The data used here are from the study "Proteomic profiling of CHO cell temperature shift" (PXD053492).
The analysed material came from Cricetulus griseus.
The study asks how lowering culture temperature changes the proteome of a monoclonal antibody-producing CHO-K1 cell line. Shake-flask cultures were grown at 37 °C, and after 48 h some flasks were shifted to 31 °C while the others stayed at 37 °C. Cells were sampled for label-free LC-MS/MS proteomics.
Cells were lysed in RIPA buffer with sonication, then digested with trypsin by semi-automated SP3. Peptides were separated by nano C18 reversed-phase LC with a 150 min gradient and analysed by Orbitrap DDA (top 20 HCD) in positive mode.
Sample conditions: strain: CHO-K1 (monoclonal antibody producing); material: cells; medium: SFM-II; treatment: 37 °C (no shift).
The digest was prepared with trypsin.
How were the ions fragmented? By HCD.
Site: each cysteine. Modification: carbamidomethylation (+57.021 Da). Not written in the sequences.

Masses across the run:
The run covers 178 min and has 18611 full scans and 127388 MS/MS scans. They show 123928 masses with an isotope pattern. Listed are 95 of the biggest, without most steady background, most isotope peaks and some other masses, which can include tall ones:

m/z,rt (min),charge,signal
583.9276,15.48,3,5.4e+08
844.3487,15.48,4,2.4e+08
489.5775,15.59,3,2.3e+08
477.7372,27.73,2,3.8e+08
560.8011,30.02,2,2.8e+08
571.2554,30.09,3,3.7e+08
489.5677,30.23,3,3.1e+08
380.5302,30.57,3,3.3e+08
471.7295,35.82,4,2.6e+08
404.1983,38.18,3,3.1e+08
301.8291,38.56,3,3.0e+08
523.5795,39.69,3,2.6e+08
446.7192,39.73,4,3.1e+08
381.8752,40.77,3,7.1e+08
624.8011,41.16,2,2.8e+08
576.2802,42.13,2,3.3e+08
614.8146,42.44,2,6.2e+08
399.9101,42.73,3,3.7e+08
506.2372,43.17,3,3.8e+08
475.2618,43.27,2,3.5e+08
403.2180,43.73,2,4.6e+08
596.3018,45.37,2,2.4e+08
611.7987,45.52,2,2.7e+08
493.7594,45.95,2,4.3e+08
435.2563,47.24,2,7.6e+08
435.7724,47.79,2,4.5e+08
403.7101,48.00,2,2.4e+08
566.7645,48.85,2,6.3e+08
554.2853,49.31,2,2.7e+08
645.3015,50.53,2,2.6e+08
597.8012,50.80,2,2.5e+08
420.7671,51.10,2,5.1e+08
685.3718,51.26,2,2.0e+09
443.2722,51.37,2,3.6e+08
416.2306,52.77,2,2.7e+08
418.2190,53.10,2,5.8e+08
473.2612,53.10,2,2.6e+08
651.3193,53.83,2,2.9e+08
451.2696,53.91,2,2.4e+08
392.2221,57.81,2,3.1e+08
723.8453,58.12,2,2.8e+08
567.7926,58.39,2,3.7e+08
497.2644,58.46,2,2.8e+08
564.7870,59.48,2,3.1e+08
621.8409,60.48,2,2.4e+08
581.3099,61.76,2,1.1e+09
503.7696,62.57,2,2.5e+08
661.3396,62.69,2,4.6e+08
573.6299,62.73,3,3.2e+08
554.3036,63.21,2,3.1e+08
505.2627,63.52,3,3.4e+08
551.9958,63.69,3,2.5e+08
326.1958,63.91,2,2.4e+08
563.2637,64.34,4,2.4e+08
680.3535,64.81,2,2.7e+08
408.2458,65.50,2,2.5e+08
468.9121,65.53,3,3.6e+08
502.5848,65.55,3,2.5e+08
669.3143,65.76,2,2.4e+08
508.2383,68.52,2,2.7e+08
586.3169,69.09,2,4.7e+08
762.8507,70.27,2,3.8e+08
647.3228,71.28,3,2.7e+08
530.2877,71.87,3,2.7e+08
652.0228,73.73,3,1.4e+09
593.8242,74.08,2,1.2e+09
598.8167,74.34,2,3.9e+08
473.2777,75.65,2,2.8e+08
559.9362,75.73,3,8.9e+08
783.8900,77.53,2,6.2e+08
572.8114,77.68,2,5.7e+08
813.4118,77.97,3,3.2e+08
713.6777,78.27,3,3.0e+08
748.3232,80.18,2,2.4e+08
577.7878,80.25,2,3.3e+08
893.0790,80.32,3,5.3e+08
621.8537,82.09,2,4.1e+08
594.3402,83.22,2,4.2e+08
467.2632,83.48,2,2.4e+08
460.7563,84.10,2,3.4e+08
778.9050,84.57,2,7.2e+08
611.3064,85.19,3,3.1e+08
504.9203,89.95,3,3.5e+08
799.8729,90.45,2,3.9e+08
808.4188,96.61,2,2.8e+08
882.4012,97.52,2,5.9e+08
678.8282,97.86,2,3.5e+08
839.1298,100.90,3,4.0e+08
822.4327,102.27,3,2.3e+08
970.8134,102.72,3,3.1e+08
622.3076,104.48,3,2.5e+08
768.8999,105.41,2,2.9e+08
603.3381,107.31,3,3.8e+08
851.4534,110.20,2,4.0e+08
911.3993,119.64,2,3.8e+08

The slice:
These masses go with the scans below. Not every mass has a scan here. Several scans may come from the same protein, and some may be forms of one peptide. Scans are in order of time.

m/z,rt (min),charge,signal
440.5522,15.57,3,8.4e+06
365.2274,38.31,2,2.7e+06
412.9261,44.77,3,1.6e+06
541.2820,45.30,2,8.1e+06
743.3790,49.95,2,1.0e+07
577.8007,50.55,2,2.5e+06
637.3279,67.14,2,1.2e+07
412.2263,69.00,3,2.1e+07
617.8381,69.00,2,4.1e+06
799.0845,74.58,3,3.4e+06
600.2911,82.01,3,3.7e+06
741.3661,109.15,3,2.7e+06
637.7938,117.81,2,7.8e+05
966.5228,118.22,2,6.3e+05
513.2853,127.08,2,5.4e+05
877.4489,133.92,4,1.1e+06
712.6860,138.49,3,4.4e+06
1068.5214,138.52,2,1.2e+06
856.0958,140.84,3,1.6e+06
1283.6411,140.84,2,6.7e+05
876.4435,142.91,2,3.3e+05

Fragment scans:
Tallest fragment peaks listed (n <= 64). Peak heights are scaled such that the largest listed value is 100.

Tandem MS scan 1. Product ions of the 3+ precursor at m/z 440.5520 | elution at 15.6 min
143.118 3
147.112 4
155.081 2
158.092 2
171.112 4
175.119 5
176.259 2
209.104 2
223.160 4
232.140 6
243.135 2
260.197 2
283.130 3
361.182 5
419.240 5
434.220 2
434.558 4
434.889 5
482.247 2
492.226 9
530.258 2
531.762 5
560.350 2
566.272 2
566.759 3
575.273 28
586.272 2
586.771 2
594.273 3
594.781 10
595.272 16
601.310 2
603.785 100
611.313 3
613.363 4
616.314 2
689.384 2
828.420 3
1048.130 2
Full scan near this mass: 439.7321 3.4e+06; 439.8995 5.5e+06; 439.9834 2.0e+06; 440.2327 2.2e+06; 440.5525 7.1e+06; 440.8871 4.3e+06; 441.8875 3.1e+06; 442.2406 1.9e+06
Rank 1: no confident match

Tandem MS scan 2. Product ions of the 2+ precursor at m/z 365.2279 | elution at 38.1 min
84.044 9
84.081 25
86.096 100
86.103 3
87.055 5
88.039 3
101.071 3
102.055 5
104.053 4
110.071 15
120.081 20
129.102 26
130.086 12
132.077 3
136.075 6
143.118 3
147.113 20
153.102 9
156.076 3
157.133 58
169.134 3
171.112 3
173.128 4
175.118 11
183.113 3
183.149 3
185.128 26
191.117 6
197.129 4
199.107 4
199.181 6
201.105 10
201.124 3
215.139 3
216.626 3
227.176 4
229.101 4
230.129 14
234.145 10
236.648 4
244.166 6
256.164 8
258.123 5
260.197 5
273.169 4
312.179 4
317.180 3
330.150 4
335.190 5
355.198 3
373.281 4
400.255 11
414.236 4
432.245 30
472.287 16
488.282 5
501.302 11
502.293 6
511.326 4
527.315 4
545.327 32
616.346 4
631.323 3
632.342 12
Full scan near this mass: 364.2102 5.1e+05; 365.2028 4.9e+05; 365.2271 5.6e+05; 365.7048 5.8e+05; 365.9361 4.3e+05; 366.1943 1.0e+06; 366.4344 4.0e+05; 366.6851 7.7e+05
Rank 1: AILPTSK (0.99)
Source protein: Phosphoglucomutase-2 (Pgm2, G3IFE7)
Assignments: 84.081 imm(K-NH3), 86.096 imm(L/I), 129.102 y1-H2O, 130.086 y1-NH3, 147.113 y1, 157.133 a2, 171.112 internal-PT-CO, 185.128 b2, 199.107 internal-PT, 199.181 internal-IL-CO, 216.626 y4(2+), 227.176 internal-IL, 234.145 y2, 273.169 y5(2+), 317.180 y3-H2O, 335.190 y3, 414.236 y4-H2O, 432.245 y4, 527.315 y5-H2O, 545.327 y5

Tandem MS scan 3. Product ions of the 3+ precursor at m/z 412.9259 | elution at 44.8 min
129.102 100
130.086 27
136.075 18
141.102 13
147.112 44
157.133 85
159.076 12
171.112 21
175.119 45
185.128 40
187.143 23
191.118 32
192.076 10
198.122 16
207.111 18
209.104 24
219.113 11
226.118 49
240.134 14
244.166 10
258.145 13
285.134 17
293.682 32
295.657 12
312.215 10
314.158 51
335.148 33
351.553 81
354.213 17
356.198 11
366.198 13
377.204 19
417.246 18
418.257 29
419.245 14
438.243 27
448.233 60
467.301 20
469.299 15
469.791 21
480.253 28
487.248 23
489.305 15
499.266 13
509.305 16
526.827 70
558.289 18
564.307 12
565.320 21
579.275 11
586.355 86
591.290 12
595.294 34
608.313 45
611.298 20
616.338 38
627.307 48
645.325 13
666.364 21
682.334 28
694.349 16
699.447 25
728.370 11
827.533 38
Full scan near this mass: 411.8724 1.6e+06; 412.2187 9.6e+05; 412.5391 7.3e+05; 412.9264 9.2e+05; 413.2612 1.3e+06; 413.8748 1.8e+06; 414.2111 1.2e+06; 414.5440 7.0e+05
Rank 1: LAPQKLPAGTLK (0.99)
Source protein: Pseudouridylate synthase RPUSD4, mitochondrial (Rpusd4, G3HFJ7)
Assignments: 129.102 y1-H2O, 130.086 y1-NH3, 147.112 y1, 157.133 a2, 185.128 b2, 226.118 internal-PAG, 293.682 y6(2+), 351.553 y10(3+), 354.213 internal-PQK, 467.301 internal-PQKL, 469.299 y9-H2O(2+), 469.791 y9-NH3(2+), 489.305 y5, 526.827 y10(2+), 586.355 y6, 699.447 y7, 827.533 y8
Probable second peptide in the scan: KETGAASFLCR, 3+, precursor 413.88. Ions: 175.119 y1, 258.145 b2, 335.148 y2, 448.233 y3, 487.248 b5, 558.289 b6, 682.334 y5

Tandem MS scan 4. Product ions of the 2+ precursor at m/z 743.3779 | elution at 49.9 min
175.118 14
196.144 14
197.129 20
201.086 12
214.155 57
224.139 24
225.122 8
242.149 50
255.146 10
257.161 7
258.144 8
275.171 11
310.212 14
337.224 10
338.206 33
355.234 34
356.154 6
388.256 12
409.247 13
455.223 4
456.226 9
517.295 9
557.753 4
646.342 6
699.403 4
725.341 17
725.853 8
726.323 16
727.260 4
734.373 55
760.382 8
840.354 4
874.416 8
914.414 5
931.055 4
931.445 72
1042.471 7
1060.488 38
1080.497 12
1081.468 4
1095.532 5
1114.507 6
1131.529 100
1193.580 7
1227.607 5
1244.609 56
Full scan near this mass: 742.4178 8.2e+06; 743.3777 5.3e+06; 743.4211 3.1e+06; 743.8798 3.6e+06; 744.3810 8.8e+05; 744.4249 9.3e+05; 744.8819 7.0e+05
Rank 1: QLIAEGNNEELQK (0.99)
Source protein: Phosphoglucomutase-2 (Pgm2, G3IFE7)
Assignments: 201.086 internal-AE, 214.155 a2, 224.139 b2-H2O, 225.122 b2-NH3, 242.149 b2, 257.161 y2-H2O, 258.144 y2-NH3, 275.171 y2, 337.224 b3-H2O, 338.206 b3-NH3, 355.234 b3, 388.256 y3, 409.247 b4-NH3, 517.295 y4, 557.753 y10-NH3(2+), 646.342 y5, 734.373 precursor-H2O(2+), 760.382 y6, 914.414 y8-NH3, 931.445 y8, 1042.471 y9-H2O, 1060.488 y9, 1080.497 b10-H2O, 1081.468 b10-NH3, 1114.507 y10-NH3, 1131.529 y10, 1193.580 b11-H2O, 1244.609 y11

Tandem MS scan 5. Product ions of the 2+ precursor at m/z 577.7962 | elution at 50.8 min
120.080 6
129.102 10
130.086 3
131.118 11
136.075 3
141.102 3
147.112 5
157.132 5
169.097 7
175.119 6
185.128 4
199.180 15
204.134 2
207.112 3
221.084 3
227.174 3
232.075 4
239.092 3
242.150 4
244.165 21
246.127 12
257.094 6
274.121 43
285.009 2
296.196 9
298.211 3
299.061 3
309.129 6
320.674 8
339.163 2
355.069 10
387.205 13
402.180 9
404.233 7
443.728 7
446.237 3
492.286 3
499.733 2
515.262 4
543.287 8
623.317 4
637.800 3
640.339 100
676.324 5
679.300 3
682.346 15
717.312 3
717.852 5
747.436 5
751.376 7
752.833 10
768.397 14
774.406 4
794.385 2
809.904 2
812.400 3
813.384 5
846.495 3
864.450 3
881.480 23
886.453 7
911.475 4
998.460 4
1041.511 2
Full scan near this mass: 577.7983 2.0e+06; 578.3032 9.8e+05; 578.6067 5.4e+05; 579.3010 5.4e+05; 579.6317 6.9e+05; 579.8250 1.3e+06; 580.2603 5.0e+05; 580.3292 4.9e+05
Rank 1: ICLQPPPSSR (0.90)
Source protein: Valine--tRNA ligase (Vars1, A0A8C2LJF8)
Assignments: 175.119 y1, 242.150 internal-LQ, 246.127 a2, 274.121 b2, 320.674 y6(2+), 387.205 b3, 402.180 internal-CLQ, 446.237 y4, 515.262 b4, 543.287 y5, 623.317 y6-NH3, 640.339 y6, 751.376 y7-NH3, 768.397 y7, 864.450 y8-NH3, 881.480 y8, 1041.511 y9

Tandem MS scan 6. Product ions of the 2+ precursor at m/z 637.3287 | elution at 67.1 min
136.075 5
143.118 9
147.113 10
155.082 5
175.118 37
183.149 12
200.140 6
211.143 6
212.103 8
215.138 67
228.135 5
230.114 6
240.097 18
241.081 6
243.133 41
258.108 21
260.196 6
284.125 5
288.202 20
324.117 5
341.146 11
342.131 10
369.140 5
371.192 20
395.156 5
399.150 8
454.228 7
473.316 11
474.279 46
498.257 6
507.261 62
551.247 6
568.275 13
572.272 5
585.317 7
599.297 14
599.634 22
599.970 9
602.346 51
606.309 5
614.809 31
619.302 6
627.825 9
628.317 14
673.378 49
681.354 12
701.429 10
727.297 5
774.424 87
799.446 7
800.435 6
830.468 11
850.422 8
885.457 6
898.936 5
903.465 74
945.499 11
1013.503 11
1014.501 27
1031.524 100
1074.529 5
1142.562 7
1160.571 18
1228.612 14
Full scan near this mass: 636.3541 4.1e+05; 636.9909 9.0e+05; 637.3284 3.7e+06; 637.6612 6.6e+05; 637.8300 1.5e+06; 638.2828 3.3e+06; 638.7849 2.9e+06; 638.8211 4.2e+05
Rank 1: LEQETAQWLR (0.99)
Source protein: Phosphoglucomutase-2 (Pgm2, G3IFE7)
Assignments: 175.118 y1, 215.138 a2, 230.114 internal-EQ-CO, 240.097 internal-EQ-H2O, 243.133 b2, 258.108 internal-EQ, 288.202 y2, 371.192 b3, 474.279 y3, 507.261 y8-H2O(2+), 572.272 y9-NH3(2+), 585.317 y4-NH3, 602.346 y4, 628.317 precursor-H2O(2+), 673.378 y5, 774.424 y6, 885.457 y7-H2O, 903.465 y7, 1013.503 y8-H2O, 1014.501 y8-NH3, 1031.524 y8, 1142.562 y9-H2O, 1160.571 y9

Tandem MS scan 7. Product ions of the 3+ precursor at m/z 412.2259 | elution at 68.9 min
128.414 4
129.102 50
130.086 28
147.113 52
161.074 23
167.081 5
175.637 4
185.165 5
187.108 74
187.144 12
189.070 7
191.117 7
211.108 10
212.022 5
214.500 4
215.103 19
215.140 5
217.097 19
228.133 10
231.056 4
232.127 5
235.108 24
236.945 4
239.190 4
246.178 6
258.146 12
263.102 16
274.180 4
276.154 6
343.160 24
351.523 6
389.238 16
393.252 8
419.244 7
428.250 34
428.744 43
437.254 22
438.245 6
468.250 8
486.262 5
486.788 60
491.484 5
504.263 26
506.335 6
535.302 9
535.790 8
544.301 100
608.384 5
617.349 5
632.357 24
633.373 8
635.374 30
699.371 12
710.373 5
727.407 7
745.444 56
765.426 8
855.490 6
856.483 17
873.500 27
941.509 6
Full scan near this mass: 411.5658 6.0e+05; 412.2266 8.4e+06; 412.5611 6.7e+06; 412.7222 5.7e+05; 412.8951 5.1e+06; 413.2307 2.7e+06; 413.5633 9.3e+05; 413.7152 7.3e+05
Rank 1: FDVQLKDLEK (0.99)
Source protein: Small ribosomal subunit protein uS8 (LOC100764272, G3IKE2)
Assignments: 129.102 y1-H2O, 130.086 y1-NH3, 147.113 y1, 187.108 internal-DV-CO, 215.103 internal-DV, 228.133 internal-VQ, 235.108 a2, 258.146 y2-H2O, 263.102 b2, 276.154 y2, 343.160 internal-DVQ, 389.238 y3, 428.250 y7-H2O(2+), 428.744 y7-NH3(2+), 437.254 y7(2+), 486.788 y8(2+), 504.263 y4, 535.302 y9-H2O(2+), 544.301 y9(2+), 632.357 y5, 745.444 y6, 855.490 y7-H2O, 873.500 y7, 941.509 b8-H2O

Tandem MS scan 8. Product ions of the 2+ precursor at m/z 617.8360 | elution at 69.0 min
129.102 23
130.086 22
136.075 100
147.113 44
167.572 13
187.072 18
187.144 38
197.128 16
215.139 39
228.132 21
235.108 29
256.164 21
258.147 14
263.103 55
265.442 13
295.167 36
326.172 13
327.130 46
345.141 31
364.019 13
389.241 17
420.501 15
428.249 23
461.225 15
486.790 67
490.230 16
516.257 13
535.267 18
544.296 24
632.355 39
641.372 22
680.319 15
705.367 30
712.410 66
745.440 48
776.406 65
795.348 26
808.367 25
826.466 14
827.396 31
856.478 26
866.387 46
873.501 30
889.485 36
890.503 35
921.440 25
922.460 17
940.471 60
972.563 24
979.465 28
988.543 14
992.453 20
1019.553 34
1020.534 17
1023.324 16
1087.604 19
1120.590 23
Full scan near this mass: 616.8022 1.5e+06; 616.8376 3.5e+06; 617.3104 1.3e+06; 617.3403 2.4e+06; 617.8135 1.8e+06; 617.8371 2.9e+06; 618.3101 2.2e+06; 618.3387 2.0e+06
Same neutral mass as scan 7, at another charge and at about the same time. The peaks in common include that scan's b2, y1, y3, y5, y6, y7, y8(2+) and y9(2+).
Rank 1: FDVQLKDLEK (0.99)
Source protein: Small ribosomal subunit protein uS8 (LOC100764272, G3IKE2)
Assignments: 129.102 y1-H2O, 130.086 y1-NH3, 147.113 y1, 235.108 a2, 258.147 y2-H2O, 263.103 b2, 389.241 y3, 428.249 y7-H2O(2+), 486.790 y8(2+), 490.230 b4, 544.296 y9(2+), 632.355 y5, 745.440 y6, 856.478 y7-NH3, 873.501 y7, 972.563 y8, 1087.604 y9

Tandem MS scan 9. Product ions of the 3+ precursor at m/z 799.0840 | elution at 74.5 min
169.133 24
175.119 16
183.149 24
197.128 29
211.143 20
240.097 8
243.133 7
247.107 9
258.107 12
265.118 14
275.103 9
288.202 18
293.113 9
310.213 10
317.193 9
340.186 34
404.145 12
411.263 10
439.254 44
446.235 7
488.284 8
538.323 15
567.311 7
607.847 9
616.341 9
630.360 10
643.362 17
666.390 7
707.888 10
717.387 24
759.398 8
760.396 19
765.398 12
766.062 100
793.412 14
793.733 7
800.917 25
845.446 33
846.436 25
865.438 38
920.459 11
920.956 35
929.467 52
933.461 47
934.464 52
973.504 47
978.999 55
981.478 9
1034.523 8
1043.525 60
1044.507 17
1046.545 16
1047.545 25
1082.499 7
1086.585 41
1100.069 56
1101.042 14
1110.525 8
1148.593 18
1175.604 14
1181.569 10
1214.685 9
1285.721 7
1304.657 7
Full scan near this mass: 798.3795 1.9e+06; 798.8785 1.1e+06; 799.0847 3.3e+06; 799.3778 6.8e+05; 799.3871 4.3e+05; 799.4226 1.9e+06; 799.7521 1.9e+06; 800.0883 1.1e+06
Rank 1: VPLEVQEADEAKLQQTQAELR (0.99)
Source protein: Valine--tRNA ligase (Vars1, A0A8C2LJF8)
Assignments: 169.133 a2, 175.119 y1, 183.149 internal-PL-CO, 197.128 b2, 211.143 internal-PL, 240.097 internal-QE-H2O, 243.133 internal-LE, 258.107 internal-QE, 288.202 y2, 310.213 b3, 340.186 internal-PLE, 411.263 a4, 439.254 b4, 488.284 y4, 538.323 b5, 567.311 internal-PLEVQ, 607.847 y10(2+), 616.341 y5, 643.362 y11(2+), 666.390 b6, 707.888 y12(2+), 717.387 y6, 765.398 y13(2+), 766.062 y20(3+), 793.412 precursor-NH3(3+), 800.917 y14(2+), 845.446 y7, 865.438 y15(2+), 920.459 y16-H2O(2+), 920.956 y16-NH3(2+), 929.467 y16(2+), 973.504 y8, 978.999 y17(2+), 981.478 b9, 1034.523 y18-H2O(2+), 1043.525 y18(2+), 1086.585 y9, 1100.069 y19(2+), 1110.525 b10, 1148.593 y20(2+), 1181.569 b11, 1214.685 y10, 1285.721 y11

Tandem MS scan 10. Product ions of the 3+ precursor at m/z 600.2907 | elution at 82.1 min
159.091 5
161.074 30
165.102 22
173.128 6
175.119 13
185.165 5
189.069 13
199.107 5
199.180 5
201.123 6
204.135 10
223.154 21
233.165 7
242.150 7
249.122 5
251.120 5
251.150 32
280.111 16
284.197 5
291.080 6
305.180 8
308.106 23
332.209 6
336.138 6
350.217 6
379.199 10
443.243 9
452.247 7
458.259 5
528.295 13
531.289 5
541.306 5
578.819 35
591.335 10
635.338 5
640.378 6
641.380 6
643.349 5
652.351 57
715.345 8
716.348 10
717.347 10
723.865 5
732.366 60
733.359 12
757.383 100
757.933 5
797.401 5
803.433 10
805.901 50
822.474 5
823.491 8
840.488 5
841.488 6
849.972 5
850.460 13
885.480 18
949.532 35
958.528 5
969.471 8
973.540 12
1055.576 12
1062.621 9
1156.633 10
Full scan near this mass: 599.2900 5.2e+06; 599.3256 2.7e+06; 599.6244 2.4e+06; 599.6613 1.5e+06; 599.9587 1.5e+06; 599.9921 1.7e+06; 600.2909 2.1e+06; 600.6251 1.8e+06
Rank 1: GMFCFTGLKPEQVER (0.99)
Source protein: Aspartate aminotransferase (A0A8C2MQQ8)
Assignments: 161.074 a2, 175.119 y1, 189.069 b2, 249.122 internal-FT, 280.111 internal-FC-CO, 308.106 internal-FC, 336.138 b3, 379.199 y6(2+), 443.243 y7(2+), 528.295 y9(2+), 531.289 y4, 578.819 y10(2+), 643.349 y11-H2O(2+), 652.351 y11(2+), 723.865 y12-NH3(2+), 732.366 y12(2+), 757.383 y6, 797.401 y13-NH3(2+), 805.901 y13(2+), 885.480 y7, 1055.576 y9, 1156.633 y10

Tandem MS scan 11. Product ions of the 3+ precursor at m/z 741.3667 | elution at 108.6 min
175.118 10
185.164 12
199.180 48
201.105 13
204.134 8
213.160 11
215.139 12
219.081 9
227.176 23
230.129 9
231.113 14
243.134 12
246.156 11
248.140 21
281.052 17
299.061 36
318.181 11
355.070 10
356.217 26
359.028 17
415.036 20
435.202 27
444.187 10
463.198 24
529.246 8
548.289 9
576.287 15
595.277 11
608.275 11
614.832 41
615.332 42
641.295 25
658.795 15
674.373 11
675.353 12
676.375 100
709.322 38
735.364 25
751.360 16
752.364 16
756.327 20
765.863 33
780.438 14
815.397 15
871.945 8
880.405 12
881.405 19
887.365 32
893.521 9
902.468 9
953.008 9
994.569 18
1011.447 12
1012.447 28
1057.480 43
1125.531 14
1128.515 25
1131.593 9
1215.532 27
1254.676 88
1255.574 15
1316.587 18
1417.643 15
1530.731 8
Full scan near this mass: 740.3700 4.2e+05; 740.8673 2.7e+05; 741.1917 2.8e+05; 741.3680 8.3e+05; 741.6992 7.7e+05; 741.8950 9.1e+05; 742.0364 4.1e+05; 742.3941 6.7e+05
Rank 1: QFGFIVLTTSAGIMDHEEAR (0.99)
Source protein: Small ribosomal subunit protein uS8 (LOC100764272, G3IKE2)
Assignments: 175.118 y1, 246.156 y2, 248.140 a2, 318.181 internal-GFI, 444.187 y7(2+), 463.198 b4-NH3, 529.246 y9(2+), 576.287 b5-NH3, 608.275 y11(2+), 641.295 y5, 658.795 y12(2+), 674.373 b6-H2O, 675.353 b6-NH3, 709.322 y13(2+), 735.364 precursor-H2O(3+), 756.327 y6, 765.863 y14(2+), 815.397 y15(2+), 871.945 y16(2+), 887.365 y7, 1057.480 y9, 1128.515 y10, 1215.532 y11, 1316.587 y12, 1417.643 y13, 1530.731 y14
Probable second peptide in the scan: IIELMEGVADDFK, 2+, precursor 740.37. Ions: 227.176 b2, 356.217 b3, 751.360 y7, 880.405 y8, 1011.447 y9

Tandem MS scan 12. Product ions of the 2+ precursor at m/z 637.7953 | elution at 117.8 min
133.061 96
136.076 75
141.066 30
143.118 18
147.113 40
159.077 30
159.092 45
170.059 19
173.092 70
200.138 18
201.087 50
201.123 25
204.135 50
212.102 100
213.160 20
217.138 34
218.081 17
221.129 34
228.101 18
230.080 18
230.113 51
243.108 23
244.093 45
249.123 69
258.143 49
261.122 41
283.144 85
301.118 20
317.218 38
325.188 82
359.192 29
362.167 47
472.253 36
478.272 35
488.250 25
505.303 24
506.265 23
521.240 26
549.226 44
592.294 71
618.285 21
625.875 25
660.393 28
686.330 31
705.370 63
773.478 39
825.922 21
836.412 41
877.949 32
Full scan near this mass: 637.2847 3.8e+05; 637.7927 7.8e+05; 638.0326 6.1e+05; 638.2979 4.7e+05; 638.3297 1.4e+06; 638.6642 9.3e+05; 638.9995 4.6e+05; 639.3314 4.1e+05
Rank 1: no reliable match

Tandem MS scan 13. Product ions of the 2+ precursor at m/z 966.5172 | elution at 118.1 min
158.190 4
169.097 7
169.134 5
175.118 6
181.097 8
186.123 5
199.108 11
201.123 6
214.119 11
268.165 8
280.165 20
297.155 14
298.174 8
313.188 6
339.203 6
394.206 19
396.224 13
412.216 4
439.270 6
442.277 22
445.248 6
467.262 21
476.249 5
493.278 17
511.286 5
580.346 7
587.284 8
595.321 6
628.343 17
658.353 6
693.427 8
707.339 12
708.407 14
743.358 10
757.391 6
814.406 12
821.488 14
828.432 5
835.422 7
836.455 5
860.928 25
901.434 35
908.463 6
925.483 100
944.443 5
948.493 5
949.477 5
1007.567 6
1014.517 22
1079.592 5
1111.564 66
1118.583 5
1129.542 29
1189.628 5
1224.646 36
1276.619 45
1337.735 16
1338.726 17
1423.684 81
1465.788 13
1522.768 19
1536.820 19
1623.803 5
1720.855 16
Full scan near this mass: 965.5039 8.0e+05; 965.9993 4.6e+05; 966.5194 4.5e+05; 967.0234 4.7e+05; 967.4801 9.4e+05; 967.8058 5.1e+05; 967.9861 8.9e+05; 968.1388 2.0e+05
Rank 1: GAPAVAQLLWPAGLGGPGGSR (0.99)
Source protein: Valine--tRNA ligase (Vars1, A0A8C2LJF8)
Assignments: 175.118 y1, 268.165 internal-PAV, 297.155 b4, 313.188 internal-AQL, 339.203 internal-APAV, 396.224 b5, 467.262 b6, 580.346 internal-PAVAQL, 587.284 y7, 595.321 b7, 708.407 b8, 757.391 y9, 821.488 b9, 828.432 y10, 908.463 y11-NH3, 925.483 y11, 1007.567 b10, 1111.564 y12, 1224.646 y13, 1337.735 y14, 1465.788 y15, 1536.820 y16

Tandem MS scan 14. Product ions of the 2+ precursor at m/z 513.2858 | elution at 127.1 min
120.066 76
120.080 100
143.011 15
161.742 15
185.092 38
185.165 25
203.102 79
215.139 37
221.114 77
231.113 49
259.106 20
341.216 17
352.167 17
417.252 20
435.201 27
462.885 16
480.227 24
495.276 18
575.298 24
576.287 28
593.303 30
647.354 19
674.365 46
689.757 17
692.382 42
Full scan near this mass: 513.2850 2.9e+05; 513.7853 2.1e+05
Rank 1: QFGFIVLTT (0.99)
Source protein: Small ribosomal subunit protein uS8 (LOC100764272, G3IKE2)
Assignments: 120.066 y1, 120.080 imm(F), 203.102 y2-H2O, 215.139 internal-LT, 221.114 y2, 259.106 b2-NH3, 352.167 internal-FGF, 417.252 internal-GFIV, 480.227 b4, 575.298 b5-H2O, 576.287 b5-NH3, 593.303 b5, 674.365 b6-H2O, 692.382 b6

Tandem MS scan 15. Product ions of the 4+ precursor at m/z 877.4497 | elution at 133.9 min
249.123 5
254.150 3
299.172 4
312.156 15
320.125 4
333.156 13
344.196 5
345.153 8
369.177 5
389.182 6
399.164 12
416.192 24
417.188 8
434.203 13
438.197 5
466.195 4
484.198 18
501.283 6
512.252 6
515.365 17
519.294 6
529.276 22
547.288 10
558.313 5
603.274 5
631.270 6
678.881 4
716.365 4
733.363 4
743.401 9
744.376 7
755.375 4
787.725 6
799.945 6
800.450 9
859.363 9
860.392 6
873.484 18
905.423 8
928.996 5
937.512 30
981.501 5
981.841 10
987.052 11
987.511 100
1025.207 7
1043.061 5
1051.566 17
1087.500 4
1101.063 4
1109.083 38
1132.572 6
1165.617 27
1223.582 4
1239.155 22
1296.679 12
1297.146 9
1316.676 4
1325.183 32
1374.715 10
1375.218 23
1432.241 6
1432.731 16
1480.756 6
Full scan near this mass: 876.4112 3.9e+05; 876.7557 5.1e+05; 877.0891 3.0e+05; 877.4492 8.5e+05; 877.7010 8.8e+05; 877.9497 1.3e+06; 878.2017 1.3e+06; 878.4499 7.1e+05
Rank 1: ANFTLPDVGDFLDEVQFIELQREEADKLVR (0.99)
Source protein: Heterogeneous nuclear ribonucleoprotein U-like 1 (A0A8C2MB47)
Assignments: 249.123 internal-FT, 312.156 internal-PDV, 320.125 internal-GDF, 333.156 b3, 369.177 internal-PDVG, 416.192 b4-H2O, 434.203 b4, 515.365 y4, 519.294 a5, 529.276 b5-H2O, 547.288 b5, 558.313 y9(2+), 631.270 internal-PDVGDF, 678.881 y11(2+), 743.401 y12(2+), 799.945 y13(2+), 800.450 y13(2+)+i, 873.484 y14(2+), 928.996 y15-NH3(2+), 937.512 y15(2+), 987.052 y16(2+), 987.511 y25(3+), 1025.207 y26(3+), 1043.061 y17-NH3(2+), 1051.566 y17(2+), 1109.083 y18(2+), 1165.617 y19(2+), 1239.155 y20(2+), 1296.679 y21(2+), 1316.676 y22-NH3(2+), 1325.183 y22(2+), 1374.715 y23(2+), 1375.218 y23(2+)+i, 1432.241 y24(2+), 1480.756 y25(2+)

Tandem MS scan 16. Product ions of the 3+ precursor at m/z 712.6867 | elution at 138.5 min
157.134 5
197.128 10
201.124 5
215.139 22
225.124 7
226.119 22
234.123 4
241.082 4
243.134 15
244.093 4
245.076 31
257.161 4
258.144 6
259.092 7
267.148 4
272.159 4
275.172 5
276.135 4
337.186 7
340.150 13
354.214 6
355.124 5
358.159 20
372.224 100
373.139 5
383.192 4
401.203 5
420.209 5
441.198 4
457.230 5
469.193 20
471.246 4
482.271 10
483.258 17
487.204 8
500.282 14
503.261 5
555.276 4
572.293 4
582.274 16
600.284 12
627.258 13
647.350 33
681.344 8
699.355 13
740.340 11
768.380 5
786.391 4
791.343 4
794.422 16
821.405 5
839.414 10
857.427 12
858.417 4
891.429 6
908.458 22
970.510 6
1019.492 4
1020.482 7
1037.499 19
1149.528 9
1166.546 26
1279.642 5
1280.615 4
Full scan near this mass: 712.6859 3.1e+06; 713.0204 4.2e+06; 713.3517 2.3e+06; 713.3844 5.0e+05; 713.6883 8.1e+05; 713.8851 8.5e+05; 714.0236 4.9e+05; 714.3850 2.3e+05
Rank 1: ELDELVSAIEENFFQPQK (0.99)
Source protein: Phosphoglucomutase-2 (Pgm2, G3IFE7)
Assignments: 215.139 a2, 225.124 b2-H2O, 226.119 internal-QP, 241.082 internal-EE-H2O, 243.134 b2, 244.093 internal-EN, 245.076 internal-DE, 257.161 y2-H2O, 258.144 y2-NH3, 259.092 internal-EE, 272.159 internal-SAI, 275.172 y2, 276.135 internal-FQ, 340.150 b3-H2O, 354.214 y3-H2O, 358.159 b3, 372.224 y3, 401.203 internal-SAIE, 457.230 internal-DELV, 469.193 b4-H2O, 471.246 internal-LDEL, 482.271 y4-H2O, 483.258 y4-NH3, 487.204 b4, 500.282 y4, 572.293 a5, 582.274 b5-H2O, 600.284 b5, 647.350 y5, 681.344 b6-H2O, 699.355 b6, 768.380 b7-H2O, 786.391 b7, 794.422 y6, 839.414 b8-H2O, 857.427 b8, 891.429 y7-NH3, 908.458 y7, 970.510 b9, 1019.492 y8-H2O, 1020.482 y8-NH3, 1037.499 y8, 1149.528 y9-NH3, 1166.546 y9, 1279.642 y10

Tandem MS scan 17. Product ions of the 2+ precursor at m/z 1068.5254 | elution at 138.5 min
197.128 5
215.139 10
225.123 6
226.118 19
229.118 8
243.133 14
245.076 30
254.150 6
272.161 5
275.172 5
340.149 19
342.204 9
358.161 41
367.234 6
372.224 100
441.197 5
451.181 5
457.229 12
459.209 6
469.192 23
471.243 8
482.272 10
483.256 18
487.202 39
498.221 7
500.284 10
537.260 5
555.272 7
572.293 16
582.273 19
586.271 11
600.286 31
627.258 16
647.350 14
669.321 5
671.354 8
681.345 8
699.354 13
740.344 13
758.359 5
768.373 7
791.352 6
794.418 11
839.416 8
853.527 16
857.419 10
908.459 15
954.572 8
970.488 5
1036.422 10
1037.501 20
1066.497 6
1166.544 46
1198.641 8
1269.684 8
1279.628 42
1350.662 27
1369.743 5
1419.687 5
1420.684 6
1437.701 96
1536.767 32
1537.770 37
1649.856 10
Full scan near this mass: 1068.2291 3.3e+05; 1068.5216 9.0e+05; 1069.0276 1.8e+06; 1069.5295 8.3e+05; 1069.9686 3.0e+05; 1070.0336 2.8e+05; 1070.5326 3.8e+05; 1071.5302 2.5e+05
Same neutral mass as scan 16, at another charge and at about the same time. Recurring here: that scan's y3, y4, y5, y6, y7, y8, y9 and y10.
Rank 1: ELDELVSAIEENFFQPQK (0.99)
Source protein: Phosphoglucomutase-2 (Pgm2, G3IFE7)
Assignments: 215.139 a2, 225.123 b2-H2O, 226.118 internal-QP, 229.118 internal-LD, 243.133 b2, 245.076 internal-DE, 254.150 internal-SAI-H2O, 272.161 internal-SAI, 275.172 y2, 340.149 b3-H2O, 342.204 internal-ELV, 358.161 b3, 372.224 y3, 457.229 internal-DELV, 459.209 a4, 469.192 b4-H2O, 471.243 internal-LDEL, 482.272 y4-H2O, 483.256 y4-NH3, 487.202 b4, 500.284 y4, 572.293 a5, 582.273 b5-H2O, 600.286 b5, 647.350 y5, 681.345 b6-H2O, 699.354 b6, 768.373 b7-H2O, 794.418 y6, 839.416 b8-H2O, 857.419 b8, 908.459 y7, 1037.501 y8, 1166.544 y9, 1279.628 y10, 1350.662 y11, 1419.687 y12-H2O, 1420.684 y12-NH3, 1437.701 y12, 1536.767 y13, 1537.770 y13+i, 1649.856 y14

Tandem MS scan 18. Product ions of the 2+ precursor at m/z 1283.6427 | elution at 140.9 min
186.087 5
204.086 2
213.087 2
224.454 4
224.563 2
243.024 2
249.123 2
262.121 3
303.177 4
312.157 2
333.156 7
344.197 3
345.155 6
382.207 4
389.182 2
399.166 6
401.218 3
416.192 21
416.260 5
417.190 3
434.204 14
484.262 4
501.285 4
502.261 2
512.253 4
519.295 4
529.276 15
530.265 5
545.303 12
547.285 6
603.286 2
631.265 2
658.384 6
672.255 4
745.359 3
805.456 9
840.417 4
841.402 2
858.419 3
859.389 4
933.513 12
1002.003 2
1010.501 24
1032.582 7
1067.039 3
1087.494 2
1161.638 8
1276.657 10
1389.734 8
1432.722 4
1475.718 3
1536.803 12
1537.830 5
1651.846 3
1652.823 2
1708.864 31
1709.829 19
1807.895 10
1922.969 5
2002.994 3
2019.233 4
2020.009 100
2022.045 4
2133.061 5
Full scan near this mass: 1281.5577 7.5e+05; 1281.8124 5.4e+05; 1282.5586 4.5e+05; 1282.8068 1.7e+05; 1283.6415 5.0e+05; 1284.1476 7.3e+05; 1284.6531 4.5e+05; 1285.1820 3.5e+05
Compared with scan 15, this peptide measures about 940.50 Da lighter. Recurring here: scan 15's b3, b4 and b5. Moved by the same mass, divided by the ion's charge: that scan's y25(2+) to 1010.501 (y17(2+) here).
Rank 1: ANFTLPDVGDFLDEVQFIELQR (0.99)
Source protein: Heterogeneous nuclear ribonucleoprotein U-like 1 (A0A8C2MB47)
Assignments: 186.087 b2, 213.087 internal-PD, 249.123 internal-FT, 303.177 y2, 312.157 internal-PDV, 333.156 b3, 416.192 b4-H2O, 416.260 y3, 434.204 b4, 519.295 a5, 529.276 b5-H2O, 530.265 b5-NH3, 545.303 y4, 547.285 b5, 658.384 y5, 805.456 y6, 840.417 b8-H2O, 841.402 b8-NH3, 858.419 b8, 933.513 y7, 1002.003 y17-NH3(2+), 1010.501 y17(2+), 1032.582 y8, 1067.039 y18(2+), 1161.638 y9, 1276.657 y10, 1389.734 y11, 1536.803 y12, 1651.846 y13, 1708.864 y14, 1807.895 y15, 1922.969 y16, 2002.994 y17-NH3, 2020.009 y17, 2133.061 y18

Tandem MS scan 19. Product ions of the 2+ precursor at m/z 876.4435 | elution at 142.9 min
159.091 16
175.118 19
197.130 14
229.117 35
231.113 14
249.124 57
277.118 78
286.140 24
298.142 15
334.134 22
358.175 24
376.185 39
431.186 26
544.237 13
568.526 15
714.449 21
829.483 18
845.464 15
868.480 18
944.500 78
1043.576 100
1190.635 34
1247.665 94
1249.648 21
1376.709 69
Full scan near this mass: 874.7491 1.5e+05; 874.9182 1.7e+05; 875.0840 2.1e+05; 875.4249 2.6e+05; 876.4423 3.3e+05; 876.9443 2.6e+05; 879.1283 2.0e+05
Rank 1: EFVEGFVDDLLEALR (0.99)
Source protein: Inositol 1,4,5-trisphosphate receptor-interacting protein (Itprip, A0A061I7P0)
Assignments: 175.118 y1, 229.117 internal-VE, 249.124 a2, 277.118 b2, 286.140 internal-VEG, 358.175 b3-H2O, 376.185 b3, 544.237 b5-H2O, 714.449 y6, 829.483 y7, 944.500 y8, 1043.576 y9, 1190.635 y10, 1247.665 y11, 1376.709 y12

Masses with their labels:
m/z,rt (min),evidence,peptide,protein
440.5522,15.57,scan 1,unknown,-
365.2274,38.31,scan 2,AILPTSK,Pgm2
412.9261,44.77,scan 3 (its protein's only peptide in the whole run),LAPQKLPAGTLK,Rpusd4 (rests on one peptide)
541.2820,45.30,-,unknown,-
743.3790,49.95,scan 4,QLIAEGNNEELQK,Pgm2
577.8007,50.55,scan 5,ICLQPPPSSR,Vars1
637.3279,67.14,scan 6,LEQETAQWLR,Pgm2
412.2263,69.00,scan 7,FDVQLKDLEK,Small ribosomal subunit protein uS8 (G3IKE2)
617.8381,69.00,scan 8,FDVQLKDLEK,Small ribosomal subunit protein uS8 (G3IKE2)
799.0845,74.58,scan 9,VPLEVQEADEAKLQQTQAELR,Vars1
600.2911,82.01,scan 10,GMFCFTGLKPEQVER,Aspartate aminotransferase (A0A8C2MQQ8)
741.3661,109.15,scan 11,QFGFIVLTTSAGIMDHEEAR,Small ribosomal subunit protein uS8 (G3IKE2)
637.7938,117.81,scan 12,unknown,-
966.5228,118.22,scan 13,GAPAVAQLLWPAGLGGPGGSR,Vars1
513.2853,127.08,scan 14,QFGFIVLTT,Small ribosomal subunit protein uS8 (G3IKE2)
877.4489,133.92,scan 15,ANFTLPDVGDFLDEVQFIELQREEADKLVR,Heterogeneous nuclear ribonucleoprotein U-like 1 (A0A8C2MB47)
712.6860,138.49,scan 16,ELDELVSAIEENFFQPQK,Pgm2
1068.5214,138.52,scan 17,ELDELVSAIEENFFQPQK,Pgm2
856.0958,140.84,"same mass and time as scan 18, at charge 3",ANFTLPDVGDFLDEVQFIELQR,Heterogeneous nuclear ribonucleoprotein U-like 1 (A0A8C2MB47)
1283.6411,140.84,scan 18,ANFTLPDVGDFLDEVQFIELQR,Heterogeneous nuclear ribonucleoprotein U-like 1 (A0A8C2MB47)
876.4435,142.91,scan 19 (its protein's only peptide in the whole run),EFVEGFVDDLLEALR,Itprip (rests on one peptide)

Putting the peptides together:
- Scans 2, 4, 6, 16 and 17: 4 peptides of Phosphoglucomutase-2 (Pgm2, G3IFE7). These scans cover residues 23-32, 45-57, 542-548 and 595-612 of its 620 residues.
- Scans 5, 9 and 13: 3 peptides of Valine--tRNA ligase (Vars1, A0A8C2LJF8). These scans cover residues 40-49, 71-91 and 1240-1260 of its 1273 residues.
- Scans 7, 8, 11 and 14: 3 peptides of Small ribosomal subunit protein uS8 (LOC100764272, G3IKE2). These scans cover residues 79-88 and 98-117 of its 130 residues.
- Scans 15 and 18: 2 peptides of Heterogeneous nuclear ribonucleoprotein U-like 1 (A0A8C2MB47). These scans cover residues 588-617 of its 885 residues.